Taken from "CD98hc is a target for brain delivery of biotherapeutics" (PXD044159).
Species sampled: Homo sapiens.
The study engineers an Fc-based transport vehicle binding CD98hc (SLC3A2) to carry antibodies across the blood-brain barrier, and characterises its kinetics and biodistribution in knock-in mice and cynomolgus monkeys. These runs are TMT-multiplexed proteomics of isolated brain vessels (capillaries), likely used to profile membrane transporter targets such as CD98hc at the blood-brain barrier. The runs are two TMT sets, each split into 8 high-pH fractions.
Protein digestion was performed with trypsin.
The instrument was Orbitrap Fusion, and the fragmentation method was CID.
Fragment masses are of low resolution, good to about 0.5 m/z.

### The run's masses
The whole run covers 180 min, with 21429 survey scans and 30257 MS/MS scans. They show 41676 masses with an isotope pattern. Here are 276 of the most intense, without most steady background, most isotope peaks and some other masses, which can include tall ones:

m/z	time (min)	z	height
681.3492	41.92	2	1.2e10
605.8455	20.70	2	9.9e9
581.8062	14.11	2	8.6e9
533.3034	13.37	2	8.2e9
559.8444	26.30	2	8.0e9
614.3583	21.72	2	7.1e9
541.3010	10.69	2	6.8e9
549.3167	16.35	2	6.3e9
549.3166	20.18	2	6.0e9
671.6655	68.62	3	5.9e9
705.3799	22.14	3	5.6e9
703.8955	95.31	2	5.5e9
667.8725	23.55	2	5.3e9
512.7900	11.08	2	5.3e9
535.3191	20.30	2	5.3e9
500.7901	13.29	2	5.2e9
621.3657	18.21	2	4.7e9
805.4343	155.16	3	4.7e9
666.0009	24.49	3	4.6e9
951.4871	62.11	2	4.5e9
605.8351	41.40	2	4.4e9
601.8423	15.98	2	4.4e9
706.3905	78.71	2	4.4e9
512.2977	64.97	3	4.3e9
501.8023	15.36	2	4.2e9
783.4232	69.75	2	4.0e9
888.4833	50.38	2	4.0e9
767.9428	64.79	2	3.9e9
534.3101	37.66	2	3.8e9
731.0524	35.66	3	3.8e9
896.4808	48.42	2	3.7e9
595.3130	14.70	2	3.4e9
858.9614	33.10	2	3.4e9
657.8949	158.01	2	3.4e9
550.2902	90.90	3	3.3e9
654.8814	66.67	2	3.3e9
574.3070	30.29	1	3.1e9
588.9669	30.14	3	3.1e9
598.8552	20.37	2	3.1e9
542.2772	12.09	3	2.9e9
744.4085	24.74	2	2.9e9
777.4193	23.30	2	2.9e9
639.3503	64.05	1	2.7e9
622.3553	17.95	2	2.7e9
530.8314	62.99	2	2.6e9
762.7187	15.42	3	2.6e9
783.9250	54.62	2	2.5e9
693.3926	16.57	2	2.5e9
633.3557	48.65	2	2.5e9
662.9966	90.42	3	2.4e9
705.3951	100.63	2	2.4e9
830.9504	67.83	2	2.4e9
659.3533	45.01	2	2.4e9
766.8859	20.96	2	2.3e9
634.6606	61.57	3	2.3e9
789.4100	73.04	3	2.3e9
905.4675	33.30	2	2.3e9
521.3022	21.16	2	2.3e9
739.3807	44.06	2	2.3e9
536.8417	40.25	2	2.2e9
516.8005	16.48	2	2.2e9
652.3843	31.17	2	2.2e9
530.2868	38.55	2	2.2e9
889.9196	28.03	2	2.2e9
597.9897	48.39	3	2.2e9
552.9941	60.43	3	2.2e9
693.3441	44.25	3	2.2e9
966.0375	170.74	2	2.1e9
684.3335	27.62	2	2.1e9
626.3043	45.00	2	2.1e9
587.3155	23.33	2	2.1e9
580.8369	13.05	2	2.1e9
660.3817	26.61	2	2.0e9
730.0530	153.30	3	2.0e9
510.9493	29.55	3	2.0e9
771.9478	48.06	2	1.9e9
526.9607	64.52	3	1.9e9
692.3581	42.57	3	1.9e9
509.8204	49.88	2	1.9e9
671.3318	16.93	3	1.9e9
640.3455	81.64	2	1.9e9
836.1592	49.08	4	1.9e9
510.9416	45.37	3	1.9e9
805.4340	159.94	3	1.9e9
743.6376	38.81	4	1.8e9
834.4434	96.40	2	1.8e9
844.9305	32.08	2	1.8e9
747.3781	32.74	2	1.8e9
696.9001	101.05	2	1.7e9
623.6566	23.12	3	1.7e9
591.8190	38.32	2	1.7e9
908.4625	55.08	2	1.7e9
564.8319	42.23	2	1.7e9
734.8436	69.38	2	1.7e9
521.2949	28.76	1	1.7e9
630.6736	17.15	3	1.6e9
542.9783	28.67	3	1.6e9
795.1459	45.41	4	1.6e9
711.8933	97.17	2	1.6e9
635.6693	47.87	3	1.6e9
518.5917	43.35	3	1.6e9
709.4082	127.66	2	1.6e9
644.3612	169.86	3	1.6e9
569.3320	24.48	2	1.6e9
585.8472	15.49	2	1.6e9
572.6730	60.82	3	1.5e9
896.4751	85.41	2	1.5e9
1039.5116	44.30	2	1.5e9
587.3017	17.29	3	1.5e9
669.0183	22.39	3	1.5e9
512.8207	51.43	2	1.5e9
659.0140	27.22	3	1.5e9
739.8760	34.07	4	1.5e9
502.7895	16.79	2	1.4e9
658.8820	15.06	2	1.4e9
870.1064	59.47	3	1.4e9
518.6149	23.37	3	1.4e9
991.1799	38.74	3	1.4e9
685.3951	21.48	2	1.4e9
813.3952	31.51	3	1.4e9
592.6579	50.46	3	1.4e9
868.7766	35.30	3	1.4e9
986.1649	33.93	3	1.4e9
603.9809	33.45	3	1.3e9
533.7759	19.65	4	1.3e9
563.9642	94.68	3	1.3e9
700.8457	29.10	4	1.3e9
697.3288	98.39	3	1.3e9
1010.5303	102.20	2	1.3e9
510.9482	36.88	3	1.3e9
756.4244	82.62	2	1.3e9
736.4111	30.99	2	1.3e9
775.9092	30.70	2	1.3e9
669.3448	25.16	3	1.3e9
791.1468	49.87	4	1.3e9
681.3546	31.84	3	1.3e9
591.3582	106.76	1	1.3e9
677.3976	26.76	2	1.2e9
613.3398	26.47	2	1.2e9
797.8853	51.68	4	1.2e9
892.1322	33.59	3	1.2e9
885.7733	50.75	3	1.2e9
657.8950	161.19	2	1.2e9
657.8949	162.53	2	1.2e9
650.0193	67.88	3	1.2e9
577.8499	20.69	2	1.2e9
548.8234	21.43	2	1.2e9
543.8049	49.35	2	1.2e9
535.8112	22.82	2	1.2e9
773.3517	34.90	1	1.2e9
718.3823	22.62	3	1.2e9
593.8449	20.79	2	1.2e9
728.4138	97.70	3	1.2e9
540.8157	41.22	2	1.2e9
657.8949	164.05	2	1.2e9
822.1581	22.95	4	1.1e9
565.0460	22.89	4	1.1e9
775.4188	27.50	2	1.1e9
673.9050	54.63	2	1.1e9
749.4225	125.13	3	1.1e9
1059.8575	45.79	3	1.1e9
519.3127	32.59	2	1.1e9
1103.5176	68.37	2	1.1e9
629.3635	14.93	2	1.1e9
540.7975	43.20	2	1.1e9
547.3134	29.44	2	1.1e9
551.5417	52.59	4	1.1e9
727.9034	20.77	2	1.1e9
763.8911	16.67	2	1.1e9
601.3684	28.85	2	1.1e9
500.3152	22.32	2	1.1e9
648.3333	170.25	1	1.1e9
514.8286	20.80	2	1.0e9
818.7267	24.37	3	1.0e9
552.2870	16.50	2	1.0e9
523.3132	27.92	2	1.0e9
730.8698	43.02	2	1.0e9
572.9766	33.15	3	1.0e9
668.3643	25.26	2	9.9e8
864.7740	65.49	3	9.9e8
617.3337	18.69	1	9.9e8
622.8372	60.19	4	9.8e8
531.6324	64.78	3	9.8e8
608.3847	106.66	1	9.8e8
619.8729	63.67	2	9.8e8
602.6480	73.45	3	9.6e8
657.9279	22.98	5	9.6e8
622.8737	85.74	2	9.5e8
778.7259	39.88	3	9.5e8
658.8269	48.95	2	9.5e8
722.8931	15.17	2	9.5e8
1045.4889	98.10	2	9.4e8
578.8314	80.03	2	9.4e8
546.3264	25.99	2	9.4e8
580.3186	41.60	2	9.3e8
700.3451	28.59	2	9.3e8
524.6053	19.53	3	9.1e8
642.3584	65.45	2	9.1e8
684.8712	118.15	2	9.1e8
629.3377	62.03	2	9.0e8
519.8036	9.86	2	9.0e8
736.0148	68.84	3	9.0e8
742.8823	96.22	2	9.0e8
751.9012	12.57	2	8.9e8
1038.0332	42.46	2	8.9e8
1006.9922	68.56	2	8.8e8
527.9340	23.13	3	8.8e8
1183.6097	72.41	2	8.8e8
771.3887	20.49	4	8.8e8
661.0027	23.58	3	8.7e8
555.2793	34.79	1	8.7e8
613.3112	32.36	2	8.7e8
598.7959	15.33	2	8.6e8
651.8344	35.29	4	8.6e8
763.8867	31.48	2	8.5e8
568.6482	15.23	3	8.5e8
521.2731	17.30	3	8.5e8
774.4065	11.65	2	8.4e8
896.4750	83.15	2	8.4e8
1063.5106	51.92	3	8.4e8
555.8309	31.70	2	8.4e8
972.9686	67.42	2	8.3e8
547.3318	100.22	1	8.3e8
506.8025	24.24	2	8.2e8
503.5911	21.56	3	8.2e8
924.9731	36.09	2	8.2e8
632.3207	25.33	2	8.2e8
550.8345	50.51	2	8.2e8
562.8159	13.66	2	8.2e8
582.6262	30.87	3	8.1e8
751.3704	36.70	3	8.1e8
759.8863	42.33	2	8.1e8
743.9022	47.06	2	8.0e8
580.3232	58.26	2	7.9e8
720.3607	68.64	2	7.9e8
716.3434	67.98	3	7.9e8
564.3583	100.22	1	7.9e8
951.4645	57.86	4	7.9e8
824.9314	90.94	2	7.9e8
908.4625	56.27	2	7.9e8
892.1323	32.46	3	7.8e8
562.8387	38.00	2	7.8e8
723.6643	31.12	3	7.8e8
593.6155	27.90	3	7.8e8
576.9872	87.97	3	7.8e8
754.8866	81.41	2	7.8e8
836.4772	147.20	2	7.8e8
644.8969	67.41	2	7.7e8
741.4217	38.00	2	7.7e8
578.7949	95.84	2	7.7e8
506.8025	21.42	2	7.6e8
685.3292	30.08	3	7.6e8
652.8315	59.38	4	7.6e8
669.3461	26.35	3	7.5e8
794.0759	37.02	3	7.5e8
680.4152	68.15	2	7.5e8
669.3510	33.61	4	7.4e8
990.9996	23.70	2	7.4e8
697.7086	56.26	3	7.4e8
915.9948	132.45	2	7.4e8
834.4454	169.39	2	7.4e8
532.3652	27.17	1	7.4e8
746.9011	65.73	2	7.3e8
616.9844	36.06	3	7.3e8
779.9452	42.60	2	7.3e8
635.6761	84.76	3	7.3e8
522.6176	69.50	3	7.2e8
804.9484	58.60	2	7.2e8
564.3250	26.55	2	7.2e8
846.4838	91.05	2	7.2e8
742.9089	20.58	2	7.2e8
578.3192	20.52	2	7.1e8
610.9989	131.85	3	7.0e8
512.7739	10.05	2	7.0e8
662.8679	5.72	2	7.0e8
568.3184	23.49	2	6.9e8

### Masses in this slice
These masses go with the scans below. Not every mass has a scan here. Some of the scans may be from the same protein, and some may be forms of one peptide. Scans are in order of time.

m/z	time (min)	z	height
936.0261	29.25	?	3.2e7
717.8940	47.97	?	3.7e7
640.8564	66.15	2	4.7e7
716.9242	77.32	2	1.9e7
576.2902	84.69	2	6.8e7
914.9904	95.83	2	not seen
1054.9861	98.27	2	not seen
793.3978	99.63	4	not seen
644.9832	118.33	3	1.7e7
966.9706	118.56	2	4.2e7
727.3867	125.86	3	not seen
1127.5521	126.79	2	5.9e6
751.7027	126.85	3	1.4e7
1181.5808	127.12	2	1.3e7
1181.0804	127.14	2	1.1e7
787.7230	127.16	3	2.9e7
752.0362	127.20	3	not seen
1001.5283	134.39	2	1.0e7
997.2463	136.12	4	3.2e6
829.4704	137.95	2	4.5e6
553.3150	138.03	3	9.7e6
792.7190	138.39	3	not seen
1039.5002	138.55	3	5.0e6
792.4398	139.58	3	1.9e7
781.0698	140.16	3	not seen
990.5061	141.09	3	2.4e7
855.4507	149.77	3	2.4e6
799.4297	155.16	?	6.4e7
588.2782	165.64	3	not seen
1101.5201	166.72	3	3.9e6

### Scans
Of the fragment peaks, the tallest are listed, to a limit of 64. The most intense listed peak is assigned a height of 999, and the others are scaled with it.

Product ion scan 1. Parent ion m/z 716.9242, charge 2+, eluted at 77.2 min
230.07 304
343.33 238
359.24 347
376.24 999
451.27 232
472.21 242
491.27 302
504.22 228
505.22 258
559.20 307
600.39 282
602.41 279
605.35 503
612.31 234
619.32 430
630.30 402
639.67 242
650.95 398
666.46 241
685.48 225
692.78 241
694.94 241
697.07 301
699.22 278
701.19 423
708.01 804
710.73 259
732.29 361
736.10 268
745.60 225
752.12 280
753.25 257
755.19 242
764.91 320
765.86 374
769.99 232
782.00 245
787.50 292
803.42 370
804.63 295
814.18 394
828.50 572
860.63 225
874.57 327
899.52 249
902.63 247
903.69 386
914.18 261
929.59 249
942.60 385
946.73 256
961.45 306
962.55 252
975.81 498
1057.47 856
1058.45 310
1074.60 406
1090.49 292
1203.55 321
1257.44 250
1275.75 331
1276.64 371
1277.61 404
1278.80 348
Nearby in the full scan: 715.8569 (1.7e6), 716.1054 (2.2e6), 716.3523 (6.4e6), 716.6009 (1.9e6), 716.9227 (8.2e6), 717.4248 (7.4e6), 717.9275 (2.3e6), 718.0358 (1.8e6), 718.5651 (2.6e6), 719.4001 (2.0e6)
Peak assignments: 376.24 y1; 491.27 y2; 619.32 y3; 732.29 y4; 803.42 y5; 874.57 y6; 961.45 y7; 1074.60 y8; 359.24 b1; 472.21 b2; 559.20 b3; 630.30 b4; 701.19 b5; 942.60 b7; 1057.47 b8; 612.31 b4-H2O; 602.41 y3-NH3 or a4; 708.01 parent-H2O^2; 1058.45 b8 iso1
Leading candidate: [TMT6plex]-ELSAALQDK[TMT6plex] (prob. 99%)
Source protein: Nuclear mitotic apparatus protein 1 (NUMA1, Q14980)

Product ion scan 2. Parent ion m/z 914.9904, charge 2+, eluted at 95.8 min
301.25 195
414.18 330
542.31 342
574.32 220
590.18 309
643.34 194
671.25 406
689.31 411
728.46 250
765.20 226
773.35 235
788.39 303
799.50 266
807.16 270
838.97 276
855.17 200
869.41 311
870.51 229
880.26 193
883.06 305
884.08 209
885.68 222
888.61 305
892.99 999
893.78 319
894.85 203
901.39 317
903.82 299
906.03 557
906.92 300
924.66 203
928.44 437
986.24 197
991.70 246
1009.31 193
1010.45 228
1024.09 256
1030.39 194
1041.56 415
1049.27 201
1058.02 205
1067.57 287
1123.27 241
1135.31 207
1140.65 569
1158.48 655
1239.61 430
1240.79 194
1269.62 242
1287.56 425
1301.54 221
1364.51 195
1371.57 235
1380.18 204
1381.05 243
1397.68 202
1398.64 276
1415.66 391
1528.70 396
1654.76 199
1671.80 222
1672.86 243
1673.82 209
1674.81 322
Peak assignments: 590.18 y5; 689.31 y6; 788.39 y7; 901.39 y8; 1030.39 y9; 1158.48 y11; 1287.56 y12; 1415.66 y13; 1528.70 y14; 301.25 b1; 414.18 b2; 542.31 b3; 671.25 b4; 728.46 b5; 799.50 b6; 928.44 b7; 1041.56 b8; 1140.65 b9; 1239.61 b10; 1654.76 b14; 1269.62 y12-H2O; 1397.68 y13-H2O; 1398.64 y13-NH3; 643.34 a4; 906.03 parent-H2O^2; 1240.79 b10 iso1
Leading candidate: [TMT6plex]-ALQEGAEIVVC[Carbamidomethyl]TPGR (prob. 99%)
Source protein: ATP-dependent RNA helicase DDX42 (DDX42, Q86XP3)

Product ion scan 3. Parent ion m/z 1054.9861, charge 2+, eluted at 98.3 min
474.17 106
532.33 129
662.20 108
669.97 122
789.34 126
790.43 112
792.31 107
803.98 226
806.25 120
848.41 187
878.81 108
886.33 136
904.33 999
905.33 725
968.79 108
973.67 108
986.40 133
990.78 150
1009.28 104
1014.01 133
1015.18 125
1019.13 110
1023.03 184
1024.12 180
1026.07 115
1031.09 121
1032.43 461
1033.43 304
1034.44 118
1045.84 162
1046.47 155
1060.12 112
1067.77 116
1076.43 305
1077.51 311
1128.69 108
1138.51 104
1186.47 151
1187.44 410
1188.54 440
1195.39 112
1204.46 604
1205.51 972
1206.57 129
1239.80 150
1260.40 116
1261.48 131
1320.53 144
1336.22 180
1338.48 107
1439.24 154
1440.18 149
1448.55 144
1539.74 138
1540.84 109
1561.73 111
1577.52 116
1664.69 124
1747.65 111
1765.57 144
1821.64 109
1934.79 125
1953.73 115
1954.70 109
Peak assignments: 848.41 y7; 1076.43 y9; 1205.51 y10; 1320.53 y11; 1448.55 y12; 1577.52 y13; 1664.69 y14; 1765.57 y15; 532.33 b3; 789.34 b5; 904.33 b6; 1261.48 b9; 1561.73 b12; 1821.64 b14; 1934.79 b15; 1187.44 y10-H2O; 1747.65 y15-H2O; 886.33 b6-H2O; 1045.84 parent-H2O^2; 905.33 b6 iso1; 1206.57 y10 iso1
Leading candidate: [TMT6plex]-NTSEQDQ[Deamidated]PMGGWEMIR (prob. 45%); other (prob. 55%)
Source protein: Lamin-B1 (LMNB1, P20700), if the peptide is right

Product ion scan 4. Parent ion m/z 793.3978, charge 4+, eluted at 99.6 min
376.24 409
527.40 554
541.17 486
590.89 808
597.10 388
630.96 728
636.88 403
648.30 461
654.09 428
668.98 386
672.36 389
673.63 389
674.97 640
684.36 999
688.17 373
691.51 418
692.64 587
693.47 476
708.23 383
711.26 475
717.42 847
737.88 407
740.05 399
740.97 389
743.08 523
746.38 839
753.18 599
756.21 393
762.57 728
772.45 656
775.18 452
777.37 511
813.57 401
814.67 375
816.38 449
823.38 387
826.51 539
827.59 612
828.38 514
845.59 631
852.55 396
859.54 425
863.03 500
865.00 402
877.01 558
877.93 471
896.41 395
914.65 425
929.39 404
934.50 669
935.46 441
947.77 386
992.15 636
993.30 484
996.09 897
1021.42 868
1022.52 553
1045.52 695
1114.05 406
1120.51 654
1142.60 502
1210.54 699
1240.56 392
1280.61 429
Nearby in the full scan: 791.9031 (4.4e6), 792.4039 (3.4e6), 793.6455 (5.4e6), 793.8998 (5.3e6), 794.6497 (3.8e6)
Peak assignments: 934.50 y8; 1021.42 y9; 1120.51 y10; 1280.61 y11; 823.38 y14^2; 996.09 y18^2; 1045.52 y19^2; 1114.05 y20^2; 1142.60 y21^2; 935.46 y8 iso1; 1022.52 y9 iso1
Leading candidate: [TMT6plex]-DSIQTLGHVDSSGQVHC[Carbamidomethyl]VSPLLYESGR (prob. 99%)
Source protein: Sushi domain-containing protein 2 (SUSD2, Q9UGT4)

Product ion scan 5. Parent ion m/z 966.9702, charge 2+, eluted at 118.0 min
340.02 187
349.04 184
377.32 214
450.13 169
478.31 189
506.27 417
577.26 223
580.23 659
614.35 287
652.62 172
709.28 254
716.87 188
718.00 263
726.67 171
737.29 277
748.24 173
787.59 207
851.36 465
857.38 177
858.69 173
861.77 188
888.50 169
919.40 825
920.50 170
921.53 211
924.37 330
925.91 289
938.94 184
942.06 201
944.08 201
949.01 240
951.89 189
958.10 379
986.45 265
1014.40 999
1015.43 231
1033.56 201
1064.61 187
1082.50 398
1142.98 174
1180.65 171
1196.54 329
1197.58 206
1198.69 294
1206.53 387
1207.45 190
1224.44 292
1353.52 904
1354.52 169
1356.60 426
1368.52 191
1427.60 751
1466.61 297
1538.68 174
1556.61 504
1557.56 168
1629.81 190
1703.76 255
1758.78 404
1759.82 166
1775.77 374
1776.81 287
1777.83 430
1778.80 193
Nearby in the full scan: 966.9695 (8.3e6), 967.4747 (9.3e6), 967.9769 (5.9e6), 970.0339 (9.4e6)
Peak assignments: 580.23 y4; 709.28 y5; 919.40 y7; 1082.50 y8; 1196.54 y9; 1356.60 y10; 1427.60 y11; 1556.61 y12; 377.32 b1; 506.27 b2; 577.26 b3; 737.29 b4; 851.36 b5; 1014.40 b6; 1224.44 b8; 1353.52 b9; 1466.61 b10; 1629.81 b11; 1758.78 b12; 450.13 y3-NH3; 1538.68 y12-H2O; 1206.53 b8-H2O; 478.31 a2; 986.45 a6; 958.10 parent-H2O^2; 920.50 y7 iso1; 1015.43 b6 iso1; 1197.58 y9 iso1; 1207.45 b8-H2O iso1; 1354.52 b9 iso1; 1557.56 y12 iso1; 1759.82 b12 iso1
Leading candidate: [TMT6plex]-FEAC[Carbamidomethyl]NYPLELYER (prob. 99%)
Source protein: Protein kinase C gamma type (PRKCG, P05129)

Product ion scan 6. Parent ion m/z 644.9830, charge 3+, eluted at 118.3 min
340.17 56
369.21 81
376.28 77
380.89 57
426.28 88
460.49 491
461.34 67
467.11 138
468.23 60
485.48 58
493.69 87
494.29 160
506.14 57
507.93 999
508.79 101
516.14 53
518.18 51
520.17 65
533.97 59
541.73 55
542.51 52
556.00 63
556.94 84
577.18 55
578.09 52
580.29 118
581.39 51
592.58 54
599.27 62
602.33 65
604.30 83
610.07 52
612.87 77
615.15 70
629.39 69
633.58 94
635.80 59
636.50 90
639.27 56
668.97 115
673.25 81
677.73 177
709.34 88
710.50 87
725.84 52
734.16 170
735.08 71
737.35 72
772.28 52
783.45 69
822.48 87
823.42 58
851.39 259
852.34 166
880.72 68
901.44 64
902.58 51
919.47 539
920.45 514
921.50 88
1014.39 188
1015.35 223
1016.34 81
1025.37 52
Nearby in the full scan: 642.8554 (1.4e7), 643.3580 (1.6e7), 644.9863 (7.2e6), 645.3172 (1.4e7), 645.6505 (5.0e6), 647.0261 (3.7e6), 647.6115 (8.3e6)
The same neutral mass as scan 5, in a different charge state and at about the same time. Shared peaks include scan 5's b4, b5, b6, y4, y5 and y7.
Peak assignments: 467.11 y3; 580.29 y4; 709.34 y5; 822.48 y6; 919.47 y7; 460.49 y7^2; 541.73 y8^2; 737.35 b4; 369.21 b4^2; 851.39 b5; 426.28 b5^2; 1014.39 b6; 507.93 b6^2; 612.87 b8^2; 677.73 b9^2; 734.16 b10^2; 901.44 y7-H2O; 581.39 y4 iso1; 852.34 b5 iso1
Leading candidate: [TMT6plex]-FEAC[Carbamidomethyl]NYPLELYER (prob. 99%)
Source protein: Protein kinase C gamma type (PRKCG, P05129)

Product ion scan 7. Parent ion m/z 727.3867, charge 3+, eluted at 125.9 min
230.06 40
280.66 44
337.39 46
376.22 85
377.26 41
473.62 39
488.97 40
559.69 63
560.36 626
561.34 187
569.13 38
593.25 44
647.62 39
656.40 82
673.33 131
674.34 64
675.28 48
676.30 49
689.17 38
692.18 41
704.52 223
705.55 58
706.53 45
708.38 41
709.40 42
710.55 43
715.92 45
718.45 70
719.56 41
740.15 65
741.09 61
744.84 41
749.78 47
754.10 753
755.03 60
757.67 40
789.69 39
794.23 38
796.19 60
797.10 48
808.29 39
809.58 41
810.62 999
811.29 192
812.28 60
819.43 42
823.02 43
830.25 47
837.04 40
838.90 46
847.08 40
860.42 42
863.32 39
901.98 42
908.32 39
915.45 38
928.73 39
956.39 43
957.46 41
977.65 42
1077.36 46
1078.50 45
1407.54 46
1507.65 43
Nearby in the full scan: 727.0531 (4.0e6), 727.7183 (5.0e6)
Peak assignments: 376.22 y1; 560.36 y3; 280.66 y3^2; 673.33 y4; 860.42 y14^2; 1407.54 b11; 704.52 b11^2; 754.10 b12^2; 810.62 b13^2; 656.40 y4-NH3; 811.29 y6-H2O; 561.34 y3 iso1; 674.34 y4 iso1; 812.28 y6-H2O iso1
Leading candidate: [TMT6plex]-VMLEGDSEEMGVIPSK[TMT6plex] as its M+1 isotope (prob. 75%); other (prob. 25%)
Source protein: Disks large homolog 2 (DLG2, Q15700), if the peptide is right

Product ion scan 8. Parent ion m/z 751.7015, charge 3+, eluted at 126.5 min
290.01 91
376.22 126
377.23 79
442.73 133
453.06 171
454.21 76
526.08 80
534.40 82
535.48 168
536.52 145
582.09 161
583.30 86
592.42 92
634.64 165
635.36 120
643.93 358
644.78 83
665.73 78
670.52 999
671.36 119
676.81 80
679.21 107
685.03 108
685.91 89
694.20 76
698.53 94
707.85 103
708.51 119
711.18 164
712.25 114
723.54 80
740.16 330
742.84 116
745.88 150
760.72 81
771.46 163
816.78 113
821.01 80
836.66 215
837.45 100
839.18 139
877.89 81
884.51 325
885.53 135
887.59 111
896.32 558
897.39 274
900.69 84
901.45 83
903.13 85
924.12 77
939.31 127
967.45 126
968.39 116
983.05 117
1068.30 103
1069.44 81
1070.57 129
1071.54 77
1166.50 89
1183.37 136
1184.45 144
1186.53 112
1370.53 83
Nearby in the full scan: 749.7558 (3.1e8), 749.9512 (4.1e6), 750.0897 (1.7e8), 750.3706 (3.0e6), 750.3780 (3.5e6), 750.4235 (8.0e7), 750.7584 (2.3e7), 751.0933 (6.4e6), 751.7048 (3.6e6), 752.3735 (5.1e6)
Peak assignments: 290.01 y2; 453.06 y3; 582.09 y4; 711.18 y5; 839.18 y6; 896.32 y7; 967.45 y8; 1068.30 y9; 1183.37 y10; 592.42 y10^2; 771.46 b5; 884.51 b6; 1070.57 b7; 643.93 b9^2; 679.21 b10^2; 707.85 b11^2; 836.66 b13^2; 694.20 y5-NH3; 670.52 b10-H2O^2; 745.88 parent-H2O^3; 885.53 b6 iso1; 897.39 y7 iso1; 1069.44 y9 iso1; 1071.54 b7 iso1
Leading candidate: [TMT6plex]-TVNLNLWDTAGQEEYDR (prob. 99%)
Source protein: Rho-related GTP-binding protein RhoG (RHOG, P84095)

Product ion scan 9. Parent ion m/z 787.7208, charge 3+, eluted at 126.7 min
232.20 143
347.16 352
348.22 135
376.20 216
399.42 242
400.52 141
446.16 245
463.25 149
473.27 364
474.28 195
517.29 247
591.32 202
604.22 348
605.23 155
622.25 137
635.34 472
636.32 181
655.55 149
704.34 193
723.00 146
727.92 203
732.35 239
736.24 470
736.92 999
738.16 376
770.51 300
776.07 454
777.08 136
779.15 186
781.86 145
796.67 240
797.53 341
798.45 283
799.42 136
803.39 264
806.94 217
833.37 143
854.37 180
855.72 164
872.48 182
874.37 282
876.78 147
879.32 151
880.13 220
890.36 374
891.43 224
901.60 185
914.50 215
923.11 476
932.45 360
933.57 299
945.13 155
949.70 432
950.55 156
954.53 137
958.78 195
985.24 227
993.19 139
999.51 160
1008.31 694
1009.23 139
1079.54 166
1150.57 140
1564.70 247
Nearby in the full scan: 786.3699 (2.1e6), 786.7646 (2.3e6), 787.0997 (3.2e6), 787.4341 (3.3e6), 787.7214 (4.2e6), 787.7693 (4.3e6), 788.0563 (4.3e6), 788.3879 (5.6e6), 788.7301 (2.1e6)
Peak assignments: 232.20 y2; 347.16 y3; 446.16 y4; 517.29 y5; 604.22 y6; 803.39 y8; 890.36 y9; 635.34 b3; 833.37 b5; 932.45 b6; 1079.54 b7; 736.24 b10^2; 879.32 b13^2; 923.11 b14^2; 958.78 b15^2; 1008.31 b16^2; 914.50 b6-H2O; 949.70 b15-H2O^2; 704.34 a4; 732.35 y7 or b4; 781.86 parent-H2O^3; 605.23 y6 iso1; 636.32 b3 iso1; 891.43 y9 iso1
Leading candidate: [TMT6plex]-EYIPTVFDNYSAQSAVDGR (prob. 99%)
Source protein: Rho-related GTP-binding protein RhoG (RHOG, P84095)

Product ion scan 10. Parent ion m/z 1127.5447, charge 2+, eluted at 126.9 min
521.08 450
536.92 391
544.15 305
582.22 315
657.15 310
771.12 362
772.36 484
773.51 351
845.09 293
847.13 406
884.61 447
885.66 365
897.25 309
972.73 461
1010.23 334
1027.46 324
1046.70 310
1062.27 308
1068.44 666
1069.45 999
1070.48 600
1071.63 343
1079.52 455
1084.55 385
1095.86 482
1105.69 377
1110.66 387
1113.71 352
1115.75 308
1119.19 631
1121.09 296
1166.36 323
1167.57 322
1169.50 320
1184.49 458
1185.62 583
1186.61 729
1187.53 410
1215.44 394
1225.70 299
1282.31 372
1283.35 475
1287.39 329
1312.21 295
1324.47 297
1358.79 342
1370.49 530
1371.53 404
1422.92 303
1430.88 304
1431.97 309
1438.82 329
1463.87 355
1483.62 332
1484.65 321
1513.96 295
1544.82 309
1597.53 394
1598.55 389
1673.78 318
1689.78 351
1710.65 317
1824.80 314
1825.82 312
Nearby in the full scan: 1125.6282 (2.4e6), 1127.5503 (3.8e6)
Peak assignments: 582.22 y4; 897.25 y7; 1069.45 y9; 1184.49 y10; 1370.49 y11; 1483.62 y12; 1597.53 y13; 1710.65 y14; 1824.80 y15; 884.61 b6; 1185.62 b8; 1070.48 y9 iso1; 1371.53 y11 iso1; 1484.65 y12 iso1; 1598.55 y13 iso1; 1825.82 y15 iso1
Leading candidate: [TMT6plex]-TVNLNLWDTAGQ[Deamidated]EEYDR (prob. 75%); other (prob. 25%)
Source protein: Rho-related GTP-binding protein RhoG (RHOG, P84095), if the peptide is right

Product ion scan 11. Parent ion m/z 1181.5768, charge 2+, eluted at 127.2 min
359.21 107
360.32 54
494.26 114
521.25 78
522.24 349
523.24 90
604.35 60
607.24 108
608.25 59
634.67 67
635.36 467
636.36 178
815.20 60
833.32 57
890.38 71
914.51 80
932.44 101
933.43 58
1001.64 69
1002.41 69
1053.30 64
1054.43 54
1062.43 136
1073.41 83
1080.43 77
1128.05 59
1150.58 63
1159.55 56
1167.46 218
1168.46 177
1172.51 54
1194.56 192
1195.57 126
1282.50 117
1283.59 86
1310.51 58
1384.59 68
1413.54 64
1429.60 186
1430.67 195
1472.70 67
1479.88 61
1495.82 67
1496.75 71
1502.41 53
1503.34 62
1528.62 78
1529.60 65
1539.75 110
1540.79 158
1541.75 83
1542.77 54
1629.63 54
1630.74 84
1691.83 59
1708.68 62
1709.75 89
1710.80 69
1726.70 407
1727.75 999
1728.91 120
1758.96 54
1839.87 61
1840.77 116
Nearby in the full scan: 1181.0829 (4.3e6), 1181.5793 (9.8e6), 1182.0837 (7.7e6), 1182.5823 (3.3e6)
Against scan 9, this peptide measures about 1.00 Da heavier. Recurring here: that scan's b3, b5, b6, y6 and y9.
Peak assignments: 604.35 y6; 890.38 y9; 1168.46 y11; 1430.67 y13; 1727.75 y16; 1840.77 y17; 1002.41 y18^2; 359.21 b1; 522.24 b2; 635.36 b3; 833.32 b5; 932.44 b6; 1194.56 b8; 1472.70 b10; 1758.96 b13; 1150.58 y11-H2O; 1413.54 y13-NH3; 1709.75 y16-H2O; 914.51 b6-H2O; 494.26 a2; 607.24 a3; 1630.74 y15 or b12; 1172.51 parent-H2O^2; 523.24 b2 iso1; 636.36 b3 iso1; 933.43 b6 iso1; 1195.57 b8 iso1; 1728.91 y16 iso1
Leading candidate: [TMT6plex]-EYIPTVFDN[Deamidated]YSAQSAVDGR (prob. 55%); [TMT6plex]-EYIPTVFDNYSAQ[Deamidated]SAVDGR (prob. 5%); other (prob. 40%)
Same sequence; the site is what is uncertain.
Source protein: Rho-related GTP-binding protein RhoG (RHOG, P84095), if the peptide is right

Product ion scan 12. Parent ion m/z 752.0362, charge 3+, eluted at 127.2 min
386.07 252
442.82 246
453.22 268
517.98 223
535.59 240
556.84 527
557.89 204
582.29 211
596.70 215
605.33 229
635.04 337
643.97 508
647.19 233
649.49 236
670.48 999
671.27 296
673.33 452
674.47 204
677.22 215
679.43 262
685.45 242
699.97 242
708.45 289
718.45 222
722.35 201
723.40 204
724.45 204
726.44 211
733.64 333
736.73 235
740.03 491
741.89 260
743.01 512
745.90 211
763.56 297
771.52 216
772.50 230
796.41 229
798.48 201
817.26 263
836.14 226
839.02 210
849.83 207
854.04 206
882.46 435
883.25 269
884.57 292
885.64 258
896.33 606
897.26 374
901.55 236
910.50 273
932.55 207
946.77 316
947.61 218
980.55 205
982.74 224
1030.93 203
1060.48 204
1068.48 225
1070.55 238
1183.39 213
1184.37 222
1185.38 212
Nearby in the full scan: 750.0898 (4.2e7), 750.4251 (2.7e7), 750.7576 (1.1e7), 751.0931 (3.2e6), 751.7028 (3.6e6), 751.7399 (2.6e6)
Peak assignments: 453.22 y3; 582.29 y4; 896.33 y7; 1068.48 y9; 1183.39 y10; 685.45 y11^2; 741.89 y12^2; 771.52 b5; 884.57 b6; 1070.55 b7; 643.97 b9^2; 679.43 b10^2; 982.74 b15^2; 635.04 b9-H2O^2; 670.48 b10-H2O^2; 745.90 parent-H2O^3; 897.26 y7 iso1
Leading candidate: [TMT6plex]-TVNLNLWDTAGQEEYDR as its M+1 isotope (prob. 90%)
Source protein: Rho-related GTP-binding protein RhoG (RHOG, P84095)

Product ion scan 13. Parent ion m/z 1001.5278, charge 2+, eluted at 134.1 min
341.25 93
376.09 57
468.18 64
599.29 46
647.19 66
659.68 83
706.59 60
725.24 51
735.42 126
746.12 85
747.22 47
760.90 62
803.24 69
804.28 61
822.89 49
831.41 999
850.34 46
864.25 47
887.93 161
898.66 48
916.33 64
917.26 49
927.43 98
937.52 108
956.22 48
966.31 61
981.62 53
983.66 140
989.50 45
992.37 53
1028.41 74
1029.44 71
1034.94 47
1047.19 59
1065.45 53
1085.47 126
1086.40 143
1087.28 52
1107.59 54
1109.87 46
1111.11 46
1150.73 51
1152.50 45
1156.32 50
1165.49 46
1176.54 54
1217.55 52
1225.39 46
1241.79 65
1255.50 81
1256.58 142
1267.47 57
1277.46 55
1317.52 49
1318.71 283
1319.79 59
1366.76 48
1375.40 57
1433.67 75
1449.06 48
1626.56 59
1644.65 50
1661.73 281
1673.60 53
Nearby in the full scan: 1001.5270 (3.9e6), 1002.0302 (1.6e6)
Peak assignments: 735.42 y4; 850.34 y5; 937.52 y6; 1107.59 y8; 1318.71 y10; 659.68 y10^2; 1433.67 y11; 1661.73 y13; 831.41 y13^2; 887.93 y14^2; 341.25 b3; 1065.45 b10; 1152.50 b11; 1267.47 b12; 1319.79 y10 iso1
Leading candidate: NLIPMDPNGLSDPYVK[TMT6plex] (prob. 99%)
Source protein: Protein kinase C gamma type (PRKCG, P05129) (or a close relative)

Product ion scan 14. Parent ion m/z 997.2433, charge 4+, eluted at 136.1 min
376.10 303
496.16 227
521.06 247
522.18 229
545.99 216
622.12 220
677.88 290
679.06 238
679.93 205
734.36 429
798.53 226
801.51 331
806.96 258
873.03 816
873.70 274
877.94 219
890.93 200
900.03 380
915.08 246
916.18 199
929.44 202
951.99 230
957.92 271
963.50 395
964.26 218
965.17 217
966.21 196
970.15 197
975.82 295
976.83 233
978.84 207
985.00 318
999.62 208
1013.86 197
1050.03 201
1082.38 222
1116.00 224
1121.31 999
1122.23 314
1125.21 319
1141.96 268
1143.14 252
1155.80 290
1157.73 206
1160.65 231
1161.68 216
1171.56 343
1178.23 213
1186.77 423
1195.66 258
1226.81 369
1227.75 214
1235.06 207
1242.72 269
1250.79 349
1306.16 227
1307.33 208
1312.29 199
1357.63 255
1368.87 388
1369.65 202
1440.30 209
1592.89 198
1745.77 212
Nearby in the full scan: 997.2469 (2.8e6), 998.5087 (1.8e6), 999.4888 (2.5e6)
Peak assignments: 376.10 y1; 801.51 y6; 1242.72 y10; 622.12 y10^2; 1357.63 y11; 900.03 y16^2; 1121.31 y20^2; 1186.77 y21^2; 1250.79 y22^2; 1157.73 b9; 873.03 b14^2; 1592.89 b28^2
Leading candidate: [TMT6plex]-EVDPSTGELQSLQMPESEGPSSLDPSQEGPTGLK[TMT6plex] as its M+1 isotope (prob. 60%); [TMT6plex]-EVDPSTGELQ[Deamidated]SLQMPESEGPSSLDPSQEGPTGLK[TMT6plex] (prob. 10%); [TMT6plex]-EVDPSTGELQSLQ[Deamidated]MPESEGPSSLDPSQEGPTGLK[TMT6plex] (prob. 5%); other (prob. 25%)
Source protein: Sequestosome-1 (SQSTM1, Q13501), if the peptide is right

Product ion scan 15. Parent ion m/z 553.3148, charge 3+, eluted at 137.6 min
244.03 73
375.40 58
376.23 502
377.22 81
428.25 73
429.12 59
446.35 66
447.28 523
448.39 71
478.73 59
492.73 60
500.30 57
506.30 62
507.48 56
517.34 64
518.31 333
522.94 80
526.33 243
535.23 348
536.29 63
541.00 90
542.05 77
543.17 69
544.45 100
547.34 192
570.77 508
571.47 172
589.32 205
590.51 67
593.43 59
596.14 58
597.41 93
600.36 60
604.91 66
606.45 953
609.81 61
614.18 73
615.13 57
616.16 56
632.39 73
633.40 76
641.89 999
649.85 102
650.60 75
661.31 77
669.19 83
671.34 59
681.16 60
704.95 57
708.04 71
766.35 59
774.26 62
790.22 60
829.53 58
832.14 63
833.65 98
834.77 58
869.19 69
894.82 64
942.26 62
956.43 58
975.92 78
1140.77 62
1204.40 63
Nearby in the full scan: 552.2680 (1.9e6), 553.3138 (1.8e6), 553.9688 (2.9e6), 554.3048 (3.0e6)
Peak assignments: 376.23 y1; 447.28 y2; 518.31 y3; 589.32 y4; 708.04 y12^2; 244.03 b2; 428.25 b4; 669.19 b6; 956.43 b9; 478.73 b9^2; 535.23 b10^2; 570.77 b11^2; 606.45 b12^2; 641.89 b13^2; 500.30 y3-H2O; 526.33 b10-H2O^2; 597.41 b12-H2O^2; 547.34 parent-H2O^3; 377.22 y1 iso1; 448.39 y2 iso1; 590.51 y4 iso1
Leading candidate: DQIAQLEASLAAAK[TMT6plex] (prob. 99%)
Source protein: Lamin-B1 (LMNB1, P20700)

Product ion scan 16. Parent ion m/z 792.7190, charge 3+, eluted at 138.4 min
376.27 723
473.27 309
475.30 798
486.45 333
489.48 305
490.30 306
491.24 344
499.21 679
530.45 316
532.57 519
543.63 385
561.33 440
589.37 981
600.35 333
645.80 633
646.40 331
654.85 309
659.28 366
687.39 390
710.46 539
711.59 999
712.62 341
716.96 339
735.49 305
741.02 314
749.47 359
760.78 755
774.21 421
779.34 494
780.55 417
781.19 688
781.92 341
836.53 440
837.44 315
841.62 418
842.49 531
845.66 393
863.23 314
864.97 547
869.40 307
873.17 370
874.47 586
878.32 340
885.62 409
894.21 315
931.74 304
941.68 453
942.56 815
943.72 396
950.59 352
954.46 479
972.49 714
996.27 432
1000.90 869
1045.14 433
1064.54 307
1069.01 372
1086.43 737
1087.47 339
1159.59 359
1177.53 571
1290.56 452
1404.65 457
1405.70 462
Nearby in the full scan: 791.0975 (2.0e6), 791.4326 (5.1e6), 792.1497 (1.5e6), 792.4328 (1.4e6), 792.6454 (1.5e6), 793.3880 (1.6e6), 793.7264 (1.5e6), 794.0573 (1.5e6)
Peak assignments: 499.21 y4; 659.28 y5; 774.21 y6; 972.49 y8; 1086.43 y9; 543.63 y9^2; 600.35 y10^2; 878.32 b6; 1064.54 b7; 1177.53 b8; 1290.56 b9; 645.80 b9^2; 1404.65 b10; 1087.47 y9 iso1; 1405.70 b10 iso1
Leading candidate: [TMT6plex]-EFGGEEWILNPTDC[Carbamidomethyl]PVQR (prob. 99%)
Source protein: Unconventional myosin-IXa (MYO9A, B2RTY4)

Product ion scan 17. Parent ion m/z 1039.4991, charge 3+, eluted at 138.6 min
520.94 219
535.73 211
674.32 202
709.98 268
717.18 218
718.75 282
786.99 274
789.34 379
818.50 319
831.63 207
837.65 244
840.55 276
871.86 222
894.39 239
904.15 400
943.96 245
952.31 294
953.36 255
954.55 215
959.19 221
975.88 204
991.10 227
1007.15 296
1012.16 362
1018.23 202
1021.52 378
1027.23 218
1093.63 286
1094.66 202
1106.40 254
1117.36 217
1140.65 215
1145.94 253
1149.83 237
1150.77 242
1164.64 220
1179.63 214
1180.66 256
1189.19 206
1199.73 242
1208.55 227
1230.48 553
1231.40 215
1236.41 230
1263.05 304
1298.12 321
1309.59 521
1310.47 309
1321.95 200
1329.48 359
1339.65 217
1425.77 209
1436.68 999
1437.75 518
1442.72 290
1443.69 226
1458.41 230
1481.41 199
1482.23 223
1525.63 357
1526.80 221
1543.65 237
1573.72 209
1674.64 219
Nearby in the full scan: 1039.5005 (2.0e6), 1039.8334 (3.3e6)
Peak assignments: 818.50 y5; 1093.63 y7; 1208.55 y8; 1339.65 y9; 1436.68 y10; 1573.72 y11; 894.39 y13^2; 943.96 y14^2; 1164.64 y17^2; 674.32 b4; 789.34 b5; 952.31 b6; 1230.48 b8; 1329.48 b9; 1442.72 b10; 1543.65 b11; 1012.16 b15^2; 1525.63 b11-H2O; 1094.66 y7 iso1; 1231.40 b8 iso1; 1437.75 y10 iso1; 1443.69 b10 iso1; 1526.80 b11-H2O iso1
Leading candidate: [TMT6plex]-DEAEDYYDVITHPMDFQTVQNK[TMT6plex] (prob. 99%)
Source protein: Tyrosine-protein kinase BAZ1B (BAZ1B, Q9UIG0)

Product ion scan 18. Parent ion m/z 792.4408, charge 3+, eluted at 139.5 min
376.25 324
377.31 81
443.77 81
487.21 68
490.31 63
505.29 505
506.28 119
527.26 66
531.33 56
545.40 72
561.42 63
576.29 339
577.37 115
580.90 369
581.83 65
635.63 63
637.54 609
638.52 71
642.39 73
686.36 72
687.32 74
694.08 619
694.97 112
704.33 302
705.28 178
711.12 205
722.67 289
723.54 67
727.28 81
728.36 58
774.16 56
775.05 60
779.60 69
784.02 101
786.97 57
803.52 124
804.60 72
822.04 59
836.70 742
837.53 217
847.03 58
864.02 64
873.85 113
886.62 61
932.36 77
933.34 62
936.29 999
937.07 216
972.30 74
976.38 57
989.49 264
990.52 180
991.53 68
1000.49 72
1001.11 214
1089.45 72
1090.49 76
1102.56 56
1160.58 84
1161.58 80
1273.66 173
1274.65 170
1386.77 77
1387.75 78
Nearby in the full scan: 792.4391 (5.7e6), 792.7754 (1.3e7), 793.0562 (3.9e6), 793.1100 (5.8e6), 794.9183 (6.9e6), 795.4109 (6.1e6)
Peak assignments: 376.25 y1; 505.29 y2; 576.29 y3; 704.33 y4; 803.52 y5; 932.36 y6; 989.49 y7; 1102.56 y8; 531.33 b3; 976.38 b7; 1089.45 b8; 1160.58 b9; 580.90 b9^2; 1273.66 b10; 637.54 b10^2; 1386.77 b11; 694.08 b11^2; 722.67 b12^2; 786.97 b13^2; 836.70 b14^2; 936.29 b16^2; 1000.49 b17^2; 487.21 y2-H2O; 686.36 y4-H2O; 687.32 y4-NH3; 377.31 y1 iso1; 506.28 y2 iso1; 577.37 y3 iso1; 705.28 y4 iso1; 804.60 y5 iso1; 990.52 y7 iso1; 1274.65 b10 iso1; 1387.75 b11 iso1
Leading candidate: [TMT6plex]-STINESDIAILGEVQAEK[TMT6plex] (prob. 99%)
Source protein: ABC-type organic anion transporter ABCA8 (ABCA8, O94911)

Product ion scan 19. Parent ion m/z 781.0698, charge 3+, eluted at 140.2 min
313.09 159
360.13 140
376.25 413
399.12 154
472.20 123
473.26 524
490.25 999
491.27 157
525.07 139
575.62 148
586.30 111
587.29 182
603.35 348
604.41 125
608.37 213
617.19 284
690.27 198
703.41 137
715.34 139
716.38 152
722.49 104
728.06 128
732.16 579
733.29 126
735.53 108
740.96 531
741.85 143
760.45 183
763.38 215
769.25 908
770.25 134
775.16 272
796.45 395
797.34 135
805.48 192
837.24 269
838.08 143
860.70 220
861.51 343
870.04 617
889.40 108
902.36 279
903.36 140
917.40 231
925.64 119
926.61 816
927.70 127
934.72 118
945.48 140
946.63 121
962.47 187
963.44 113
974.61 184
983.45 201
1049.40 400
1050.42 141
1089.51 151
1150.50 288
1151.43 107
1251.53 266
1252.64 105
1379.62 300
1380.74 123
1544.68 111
Peak assignments: 376.25 y1; 490.25 y2; 603.35 y3; 861.51 y5; 962.47 y6; 587.29 b3; 716.38 b4; 902.36 b5; 1049.40 b6; 1150.50 b7; 575.62 b7^2; 1251.53 b8; 1379.62 b9; 690.27 b9^2; 740.96 b10^2; 805.48 b11^2; 870.04 b12^2; 926.61 b13^2; 473.26 y2-NH3; 586.30 y3-NH3; 715.34 y4-NH3; 945.48 y6-NH3; 796.45 b11-H2O^2; 917.40 b13-H2O^2; 974.61 b14-H2O^2; 775.16 parent-H2O^3; 491.27 y2 iso1; 604.41 y3 iso1; 903.36 b5 iso1; 963.44 y6 iso1; 1050.42 b6 iso1; 1151.43 b7 iso1; 1252.64 b8 iso1; 1380.74 b9 iso1
Leading candidate: [TMT6plex]-EVEQ[Deamidated]WFTTQTEELNK[TMT6plex] (prob. 95%)
Source protein: Keratin, type I cuticular Ha1 (KRT31, Q15323) (or a close relative), a common contaminant

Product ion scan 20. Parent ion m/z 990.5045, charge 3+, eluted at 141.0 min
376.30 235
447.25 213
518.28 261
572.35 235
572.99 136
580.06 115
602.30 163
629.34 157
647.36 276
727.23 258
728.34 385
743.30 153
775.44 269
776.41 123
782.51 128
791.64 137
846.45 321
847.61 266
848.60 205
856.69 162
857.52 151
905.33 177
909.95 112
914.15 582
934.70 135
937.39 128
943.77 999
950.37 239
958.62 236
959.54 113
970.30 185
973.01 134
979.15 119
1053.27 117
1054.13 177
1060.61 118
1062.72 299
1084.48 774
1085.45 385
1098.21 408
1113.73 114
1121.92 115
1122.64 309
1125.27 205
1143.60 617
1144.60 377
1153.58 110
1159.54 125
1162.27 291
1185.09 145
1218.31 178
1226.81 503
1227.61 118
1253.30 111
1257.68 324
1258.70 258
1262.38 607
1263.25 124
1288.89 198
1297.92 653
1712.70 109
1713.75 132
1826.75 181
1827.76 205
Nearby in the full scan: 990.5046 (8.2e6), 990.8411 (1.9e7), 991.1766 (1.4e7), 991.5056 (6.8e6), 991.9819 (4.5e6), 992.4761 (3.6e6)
Peak assignments: 376.30 y1; 447.25 y2; 518.28 y3; 647.36 y4; 775.44 y5; 846.45 y6; 959.54 y7; 1143.60 y9; 572.35 y9^2; 1257.68 y10; 943.77 y16^2; 1121.92 y19^2; 727.23 b6; 937.39 b8; 1084.48 b9; 1712.70 b15; 1826.75 b16; 914.15 b16^2; 1062.72 b19^2; 1098.21 b20^2; 1162.27 b21^2; 1226.81 b22^2; 1262.38 b23^2; 1297.92 b24^2; 934.70 y16-H2O^2; 1253.30 b23-H2O^2; 629.34 y4-H2O or y10^2; 776.41 y5 iso1; 1085.45 b9 iso1; 1144.60 y9 iso1; 1258.70 y10 iso1; 1713.75 b15 iso1; 1827.76 b16 iso1
Leading candidate: HDPTFEPLFPSETTLNPSLAQEAAK[TMT6plex] (prob. 99%)
Source protein: Sushi domain-containing protein 2 (SUSD2, Q9UGT4)

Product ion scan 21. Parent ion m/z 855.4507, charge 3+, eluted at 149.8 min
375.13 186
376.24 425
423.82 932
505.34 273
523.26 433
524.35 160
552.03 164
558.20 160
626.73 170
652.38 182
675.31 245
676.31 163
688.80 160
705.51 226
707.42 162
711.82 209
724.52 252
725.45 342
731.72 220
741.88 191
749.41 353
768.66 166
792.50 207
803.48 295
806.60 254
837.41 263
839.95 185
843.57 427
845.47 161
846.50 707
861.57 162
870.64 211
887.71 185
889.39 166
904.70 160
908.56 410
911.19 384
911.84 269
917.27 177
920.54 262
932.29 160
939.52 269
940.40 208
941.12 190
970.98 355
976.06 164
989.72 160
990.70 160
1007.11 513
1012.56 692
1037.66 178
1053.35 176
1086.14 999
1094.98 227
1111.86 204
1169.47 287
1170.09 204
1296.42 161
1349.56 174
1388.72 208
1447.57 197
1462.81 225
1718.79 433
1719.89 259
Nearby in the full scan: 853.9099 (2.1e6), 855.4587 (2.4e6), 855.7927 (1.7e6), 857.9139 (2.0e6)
Peak assignments: 376.24 y1; 505.34 y2; 652.38 y3; 749.41 y4; 846.50 y5; 423.82 y5^2; 1007.11 y15^2; 741.88 y17^3; 1169.47 y18^2; 1718.79 b15; 908.56 b16^2; 1094.98 b19^2; 711.82 b13-H2O^2; 1086.14 b19-H2O^2; 1719.89 b15 iso1
Leading candidate: IIDPLPPIDHSEIDYPPFEK[TMT6plex] (prob. 90%)
Source protein: ATP-dependent RNA helicase DDX42 (DDX42, Q86XP3)

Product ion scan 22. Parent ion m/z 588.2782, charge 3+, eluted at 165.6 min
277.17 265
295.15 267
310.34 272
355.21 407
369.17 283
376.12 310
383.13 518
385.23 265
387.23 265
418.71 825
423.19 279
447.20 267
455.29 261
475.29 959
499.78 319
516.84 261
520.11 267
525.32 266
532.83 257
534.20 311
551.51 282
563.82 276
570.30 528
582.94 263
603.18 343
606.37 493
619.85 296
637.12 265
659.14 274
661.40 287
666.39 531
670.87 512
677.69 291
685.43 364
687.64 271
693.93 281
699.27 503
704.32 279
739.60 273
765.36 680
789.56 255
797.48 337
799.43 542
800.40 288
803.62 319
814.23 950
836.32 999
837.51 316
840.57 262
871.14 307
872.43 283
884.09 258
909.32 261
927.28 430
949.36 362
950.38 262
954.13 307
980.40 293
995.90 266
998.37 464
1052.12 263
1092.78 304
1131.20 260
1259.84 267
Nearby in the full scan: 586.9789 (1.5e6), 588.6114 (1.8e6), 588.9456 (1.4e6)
Peak assignments: 295.15 y2; 423.19 y3; 699.27 y5; 814.23 y6; 927.28 y7; 998.37 y8; 666.39 b3; 765.36 b4; 836.32 b5; 949.36 b6; 532.83 b7^2; 606.37 b8^2; 670.87 b9^2; 799.43 b11^2; 909.32 y7-H2O; 980.40 y8-H2O; 475.29 a2 or b6^2; 837.51 b5 iso1; 950.38 b6 iso1
Leading candidate: [TMT6plex]-LC[Carbamidomethyl]YVALDFEQEM[Oxidation] (prob. 99%)
Source protein: Actin, cytoplasmic 2 (ACTG1, P63261) (or a close relative)

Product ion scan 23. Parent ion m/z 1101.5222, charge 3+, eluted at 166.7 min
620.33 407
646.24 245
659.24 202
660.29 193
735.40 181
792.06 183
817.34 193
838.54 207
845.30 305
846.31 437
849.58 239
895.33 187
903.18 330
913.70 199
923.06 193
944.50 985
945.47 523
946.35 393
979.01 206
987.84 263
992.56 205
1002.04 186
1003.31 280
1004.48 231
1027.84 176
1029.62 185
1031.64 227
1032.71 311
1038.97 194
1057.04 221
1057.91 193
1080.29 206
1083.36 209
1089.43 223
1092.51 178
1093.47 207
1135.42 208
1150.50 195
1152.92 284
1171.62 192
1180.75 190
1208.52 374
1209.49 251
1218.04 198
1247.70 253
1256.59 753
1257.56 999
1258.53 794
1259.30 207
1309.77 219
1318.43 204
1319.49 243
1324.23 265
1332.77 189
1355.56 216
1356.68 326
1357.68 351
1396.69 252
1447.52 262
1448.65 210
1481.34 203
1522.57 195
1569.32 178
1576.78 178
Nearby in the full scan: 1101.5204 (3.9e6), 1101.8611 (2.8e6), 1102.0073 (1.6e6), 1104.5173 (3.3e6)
Peak assignments: 620.33 y3; 735.40 y4; 1093.47 y8; 1208.52 y9; 1396.69 y11; 992.56 y16^2; 1027.84 y17^2; 1150.50 y19^2; 646.24 b4; 1319.49 b10; 1576.78 b12; 903.18 b14^2; 1038.97 b17-H2O^2; 1209.49 y9 iso1
Leading candidate: [TMT6plex]-GDPFQN[Deamidated]DPFAEQQTTSTDPFGGDPFK[TMT6plex] (prob. 45%); [TMT6plex]-GDPFQ[Deamidated]NDPFAEQQTTSTDPFGGDPFK[TMT6plex] (prob. 25%); [TMT6plex]-GDPFQNDPFAEQ[Deamidated]QTTSTDPFGGDPFK[TMT6plex] (prob. 15%); other (prob. 15%)
Same sequence; the site is what is uncertain.
Source protein: Epidermal growth factor receptor substrate 15-like 1 (EPS15L1, Q9UBC2)

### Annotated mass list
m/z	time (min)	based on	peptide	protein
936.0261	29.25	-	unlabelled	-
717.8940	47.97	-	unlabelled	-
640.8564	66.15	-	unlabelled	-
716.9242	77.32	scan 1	[TMT6plex]-ELSAALQDK[TMT6plex]	NUMA1
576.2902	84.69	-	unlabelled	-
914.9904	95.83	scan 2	[TMT6plex]-ALQEGAEIVVC[Carbamidomethyl]TPGR	DDX42
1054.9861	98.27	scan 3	[TMT6plex]-NTSEQDQ[Deamidated]PMGGWEMIR (only a guess)	LMNB1, if the peptide is right
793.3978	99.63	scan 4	[TMT6plex]-DSIQTLGHVDSSGQVHC[Carbamidomethyl]VSPLLYESGR	SUSD2
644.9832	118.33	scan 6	[TMT6plex]-FEAC[Carbamidomethyl]NYPLELYER	PRKCG
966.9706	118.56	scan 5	[TMT6plex]-FEAC[Carbamidomethyl]NYPLELYER	PRKCG
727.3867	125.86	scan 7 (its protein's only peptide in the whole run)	[TMT6plex]-VMLEGDSEEMGVIPSK[TMT6plex] as its M+1 isotope (uncertain)	DLG2, if the peptide is right (rests on one peptide)
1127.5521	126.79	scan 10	[TMT6plex]-TVNLNLWDTAGQ[Deamidated]EEYDR (uncertain)	RHOG, if the peptide is right
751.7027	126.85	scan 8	[TMT6plex]-TVNLNLWDTAGQEEYDR	RHOG
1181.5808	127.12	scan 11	[TMT6plex]-EYIPTVFDN[Deamidated]YSAQSAVDGR (uncertain)	RHOG, if the peptide is right
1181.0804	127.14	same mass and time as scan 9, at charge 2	[TMT6plex]-EYIPTVFDNYSAQSAVDGR	RHOG
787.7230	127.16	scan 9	[TMT6plex]-EYIPTVFDNYSAQSAVDGR	RHOG
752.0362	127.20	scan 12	[TMT6plex]-TVNLNLWDTAGQEEYDR as its M+1 isotope	RHOG
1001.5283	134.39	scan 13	NLIPMDPNGLSDPYVK[TMT6plex]	PRKCG (or a close relative)
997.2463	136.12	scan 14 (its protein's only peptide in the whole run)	[TMT6plex]-EVDPSTGELQSLQMPESEGPSSLDPSQEGPTGLK[TMT6plex] as its M+1 isotope (uncertain)	SQSTM1, if the peptide is right (rests on one peptide)
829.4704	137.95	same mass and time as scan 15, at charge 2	DQIAQLEASLAAAK[TMT6plex]	LMNB1
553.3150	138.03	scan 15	DQIAQLEASLAAAK[TMT6plex]	LMNB1
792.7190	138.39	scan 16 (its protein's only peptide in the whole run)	[TMT6plex]-EFGGEEWILNPTDC[Carbamidomethyl]PVQR	MYO9A (rests on one peptide)
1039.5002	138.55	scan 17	[TMT6plex]-DEAEDYYDVITHPMDFQTVQNK[TMT6plex]	BAZ1B
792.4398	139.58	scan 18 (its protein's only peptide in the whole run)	[TMT6plex]-STINESDIAILGEVQAEK[TMT6plex]	ABCA8 (rests on one peptide)
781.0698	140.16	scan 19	[TMT6plex]-EVEQ[Deamidated]WFTTQTEELNK[TMT6plex]	KRT31 (or a close relative), a contaminant
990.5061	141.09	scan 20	HDPTFEPLFPSETTLNPSLAQEAAK[TMT6plex]	SUSD2
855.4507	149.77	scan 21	IIDPLPPIDHSEIDYPPFEK[TMT6plex]	DDX42
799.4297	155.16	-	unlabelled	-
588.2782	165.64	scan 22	[TMT6plex]-LC[Carbamidomethyl]YVALDFEQEM[Oxidation]	ACTG1 (or a close relative)
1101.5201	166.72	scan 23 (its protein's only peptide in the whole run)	[TMT6plex]-GDPFQN[Deamidated]DPFAEQQTTSTDPFGGDPFK[TMT6plex] (site uncertain)	EPS15L1 (rests on one peptide)

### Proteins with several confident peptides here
- Scans 2 and 21: 2 peptides of ATP-dependent RNA helicase DDX42 (DDX42, Q86XP3). These scans cover residues 196-215 and 372-386 of its 938 residues.
- Scans 4 and 20: 2 peptides of Sushi domain-containing protein 2 (SUSD2, Q9UGT4). These scans cover residues 99-125 and 657-681 of its 822 residues.
- Scans 5, 6 and 13: 2 peptides of Protein kinase C gamma type (PRKCG, P05129). These scans cover residues 182-197 and 302-314 of its 697 residues. 1 of the peptides could also come from a close relative.
- Scans 8, 9 and 12: 2 peptides of Rho-related GTP-binding protein RhoG (RHOG, P84095). These scans cover residues 31-66 of its 191 residues. Scans 10 and 11 may belong here too.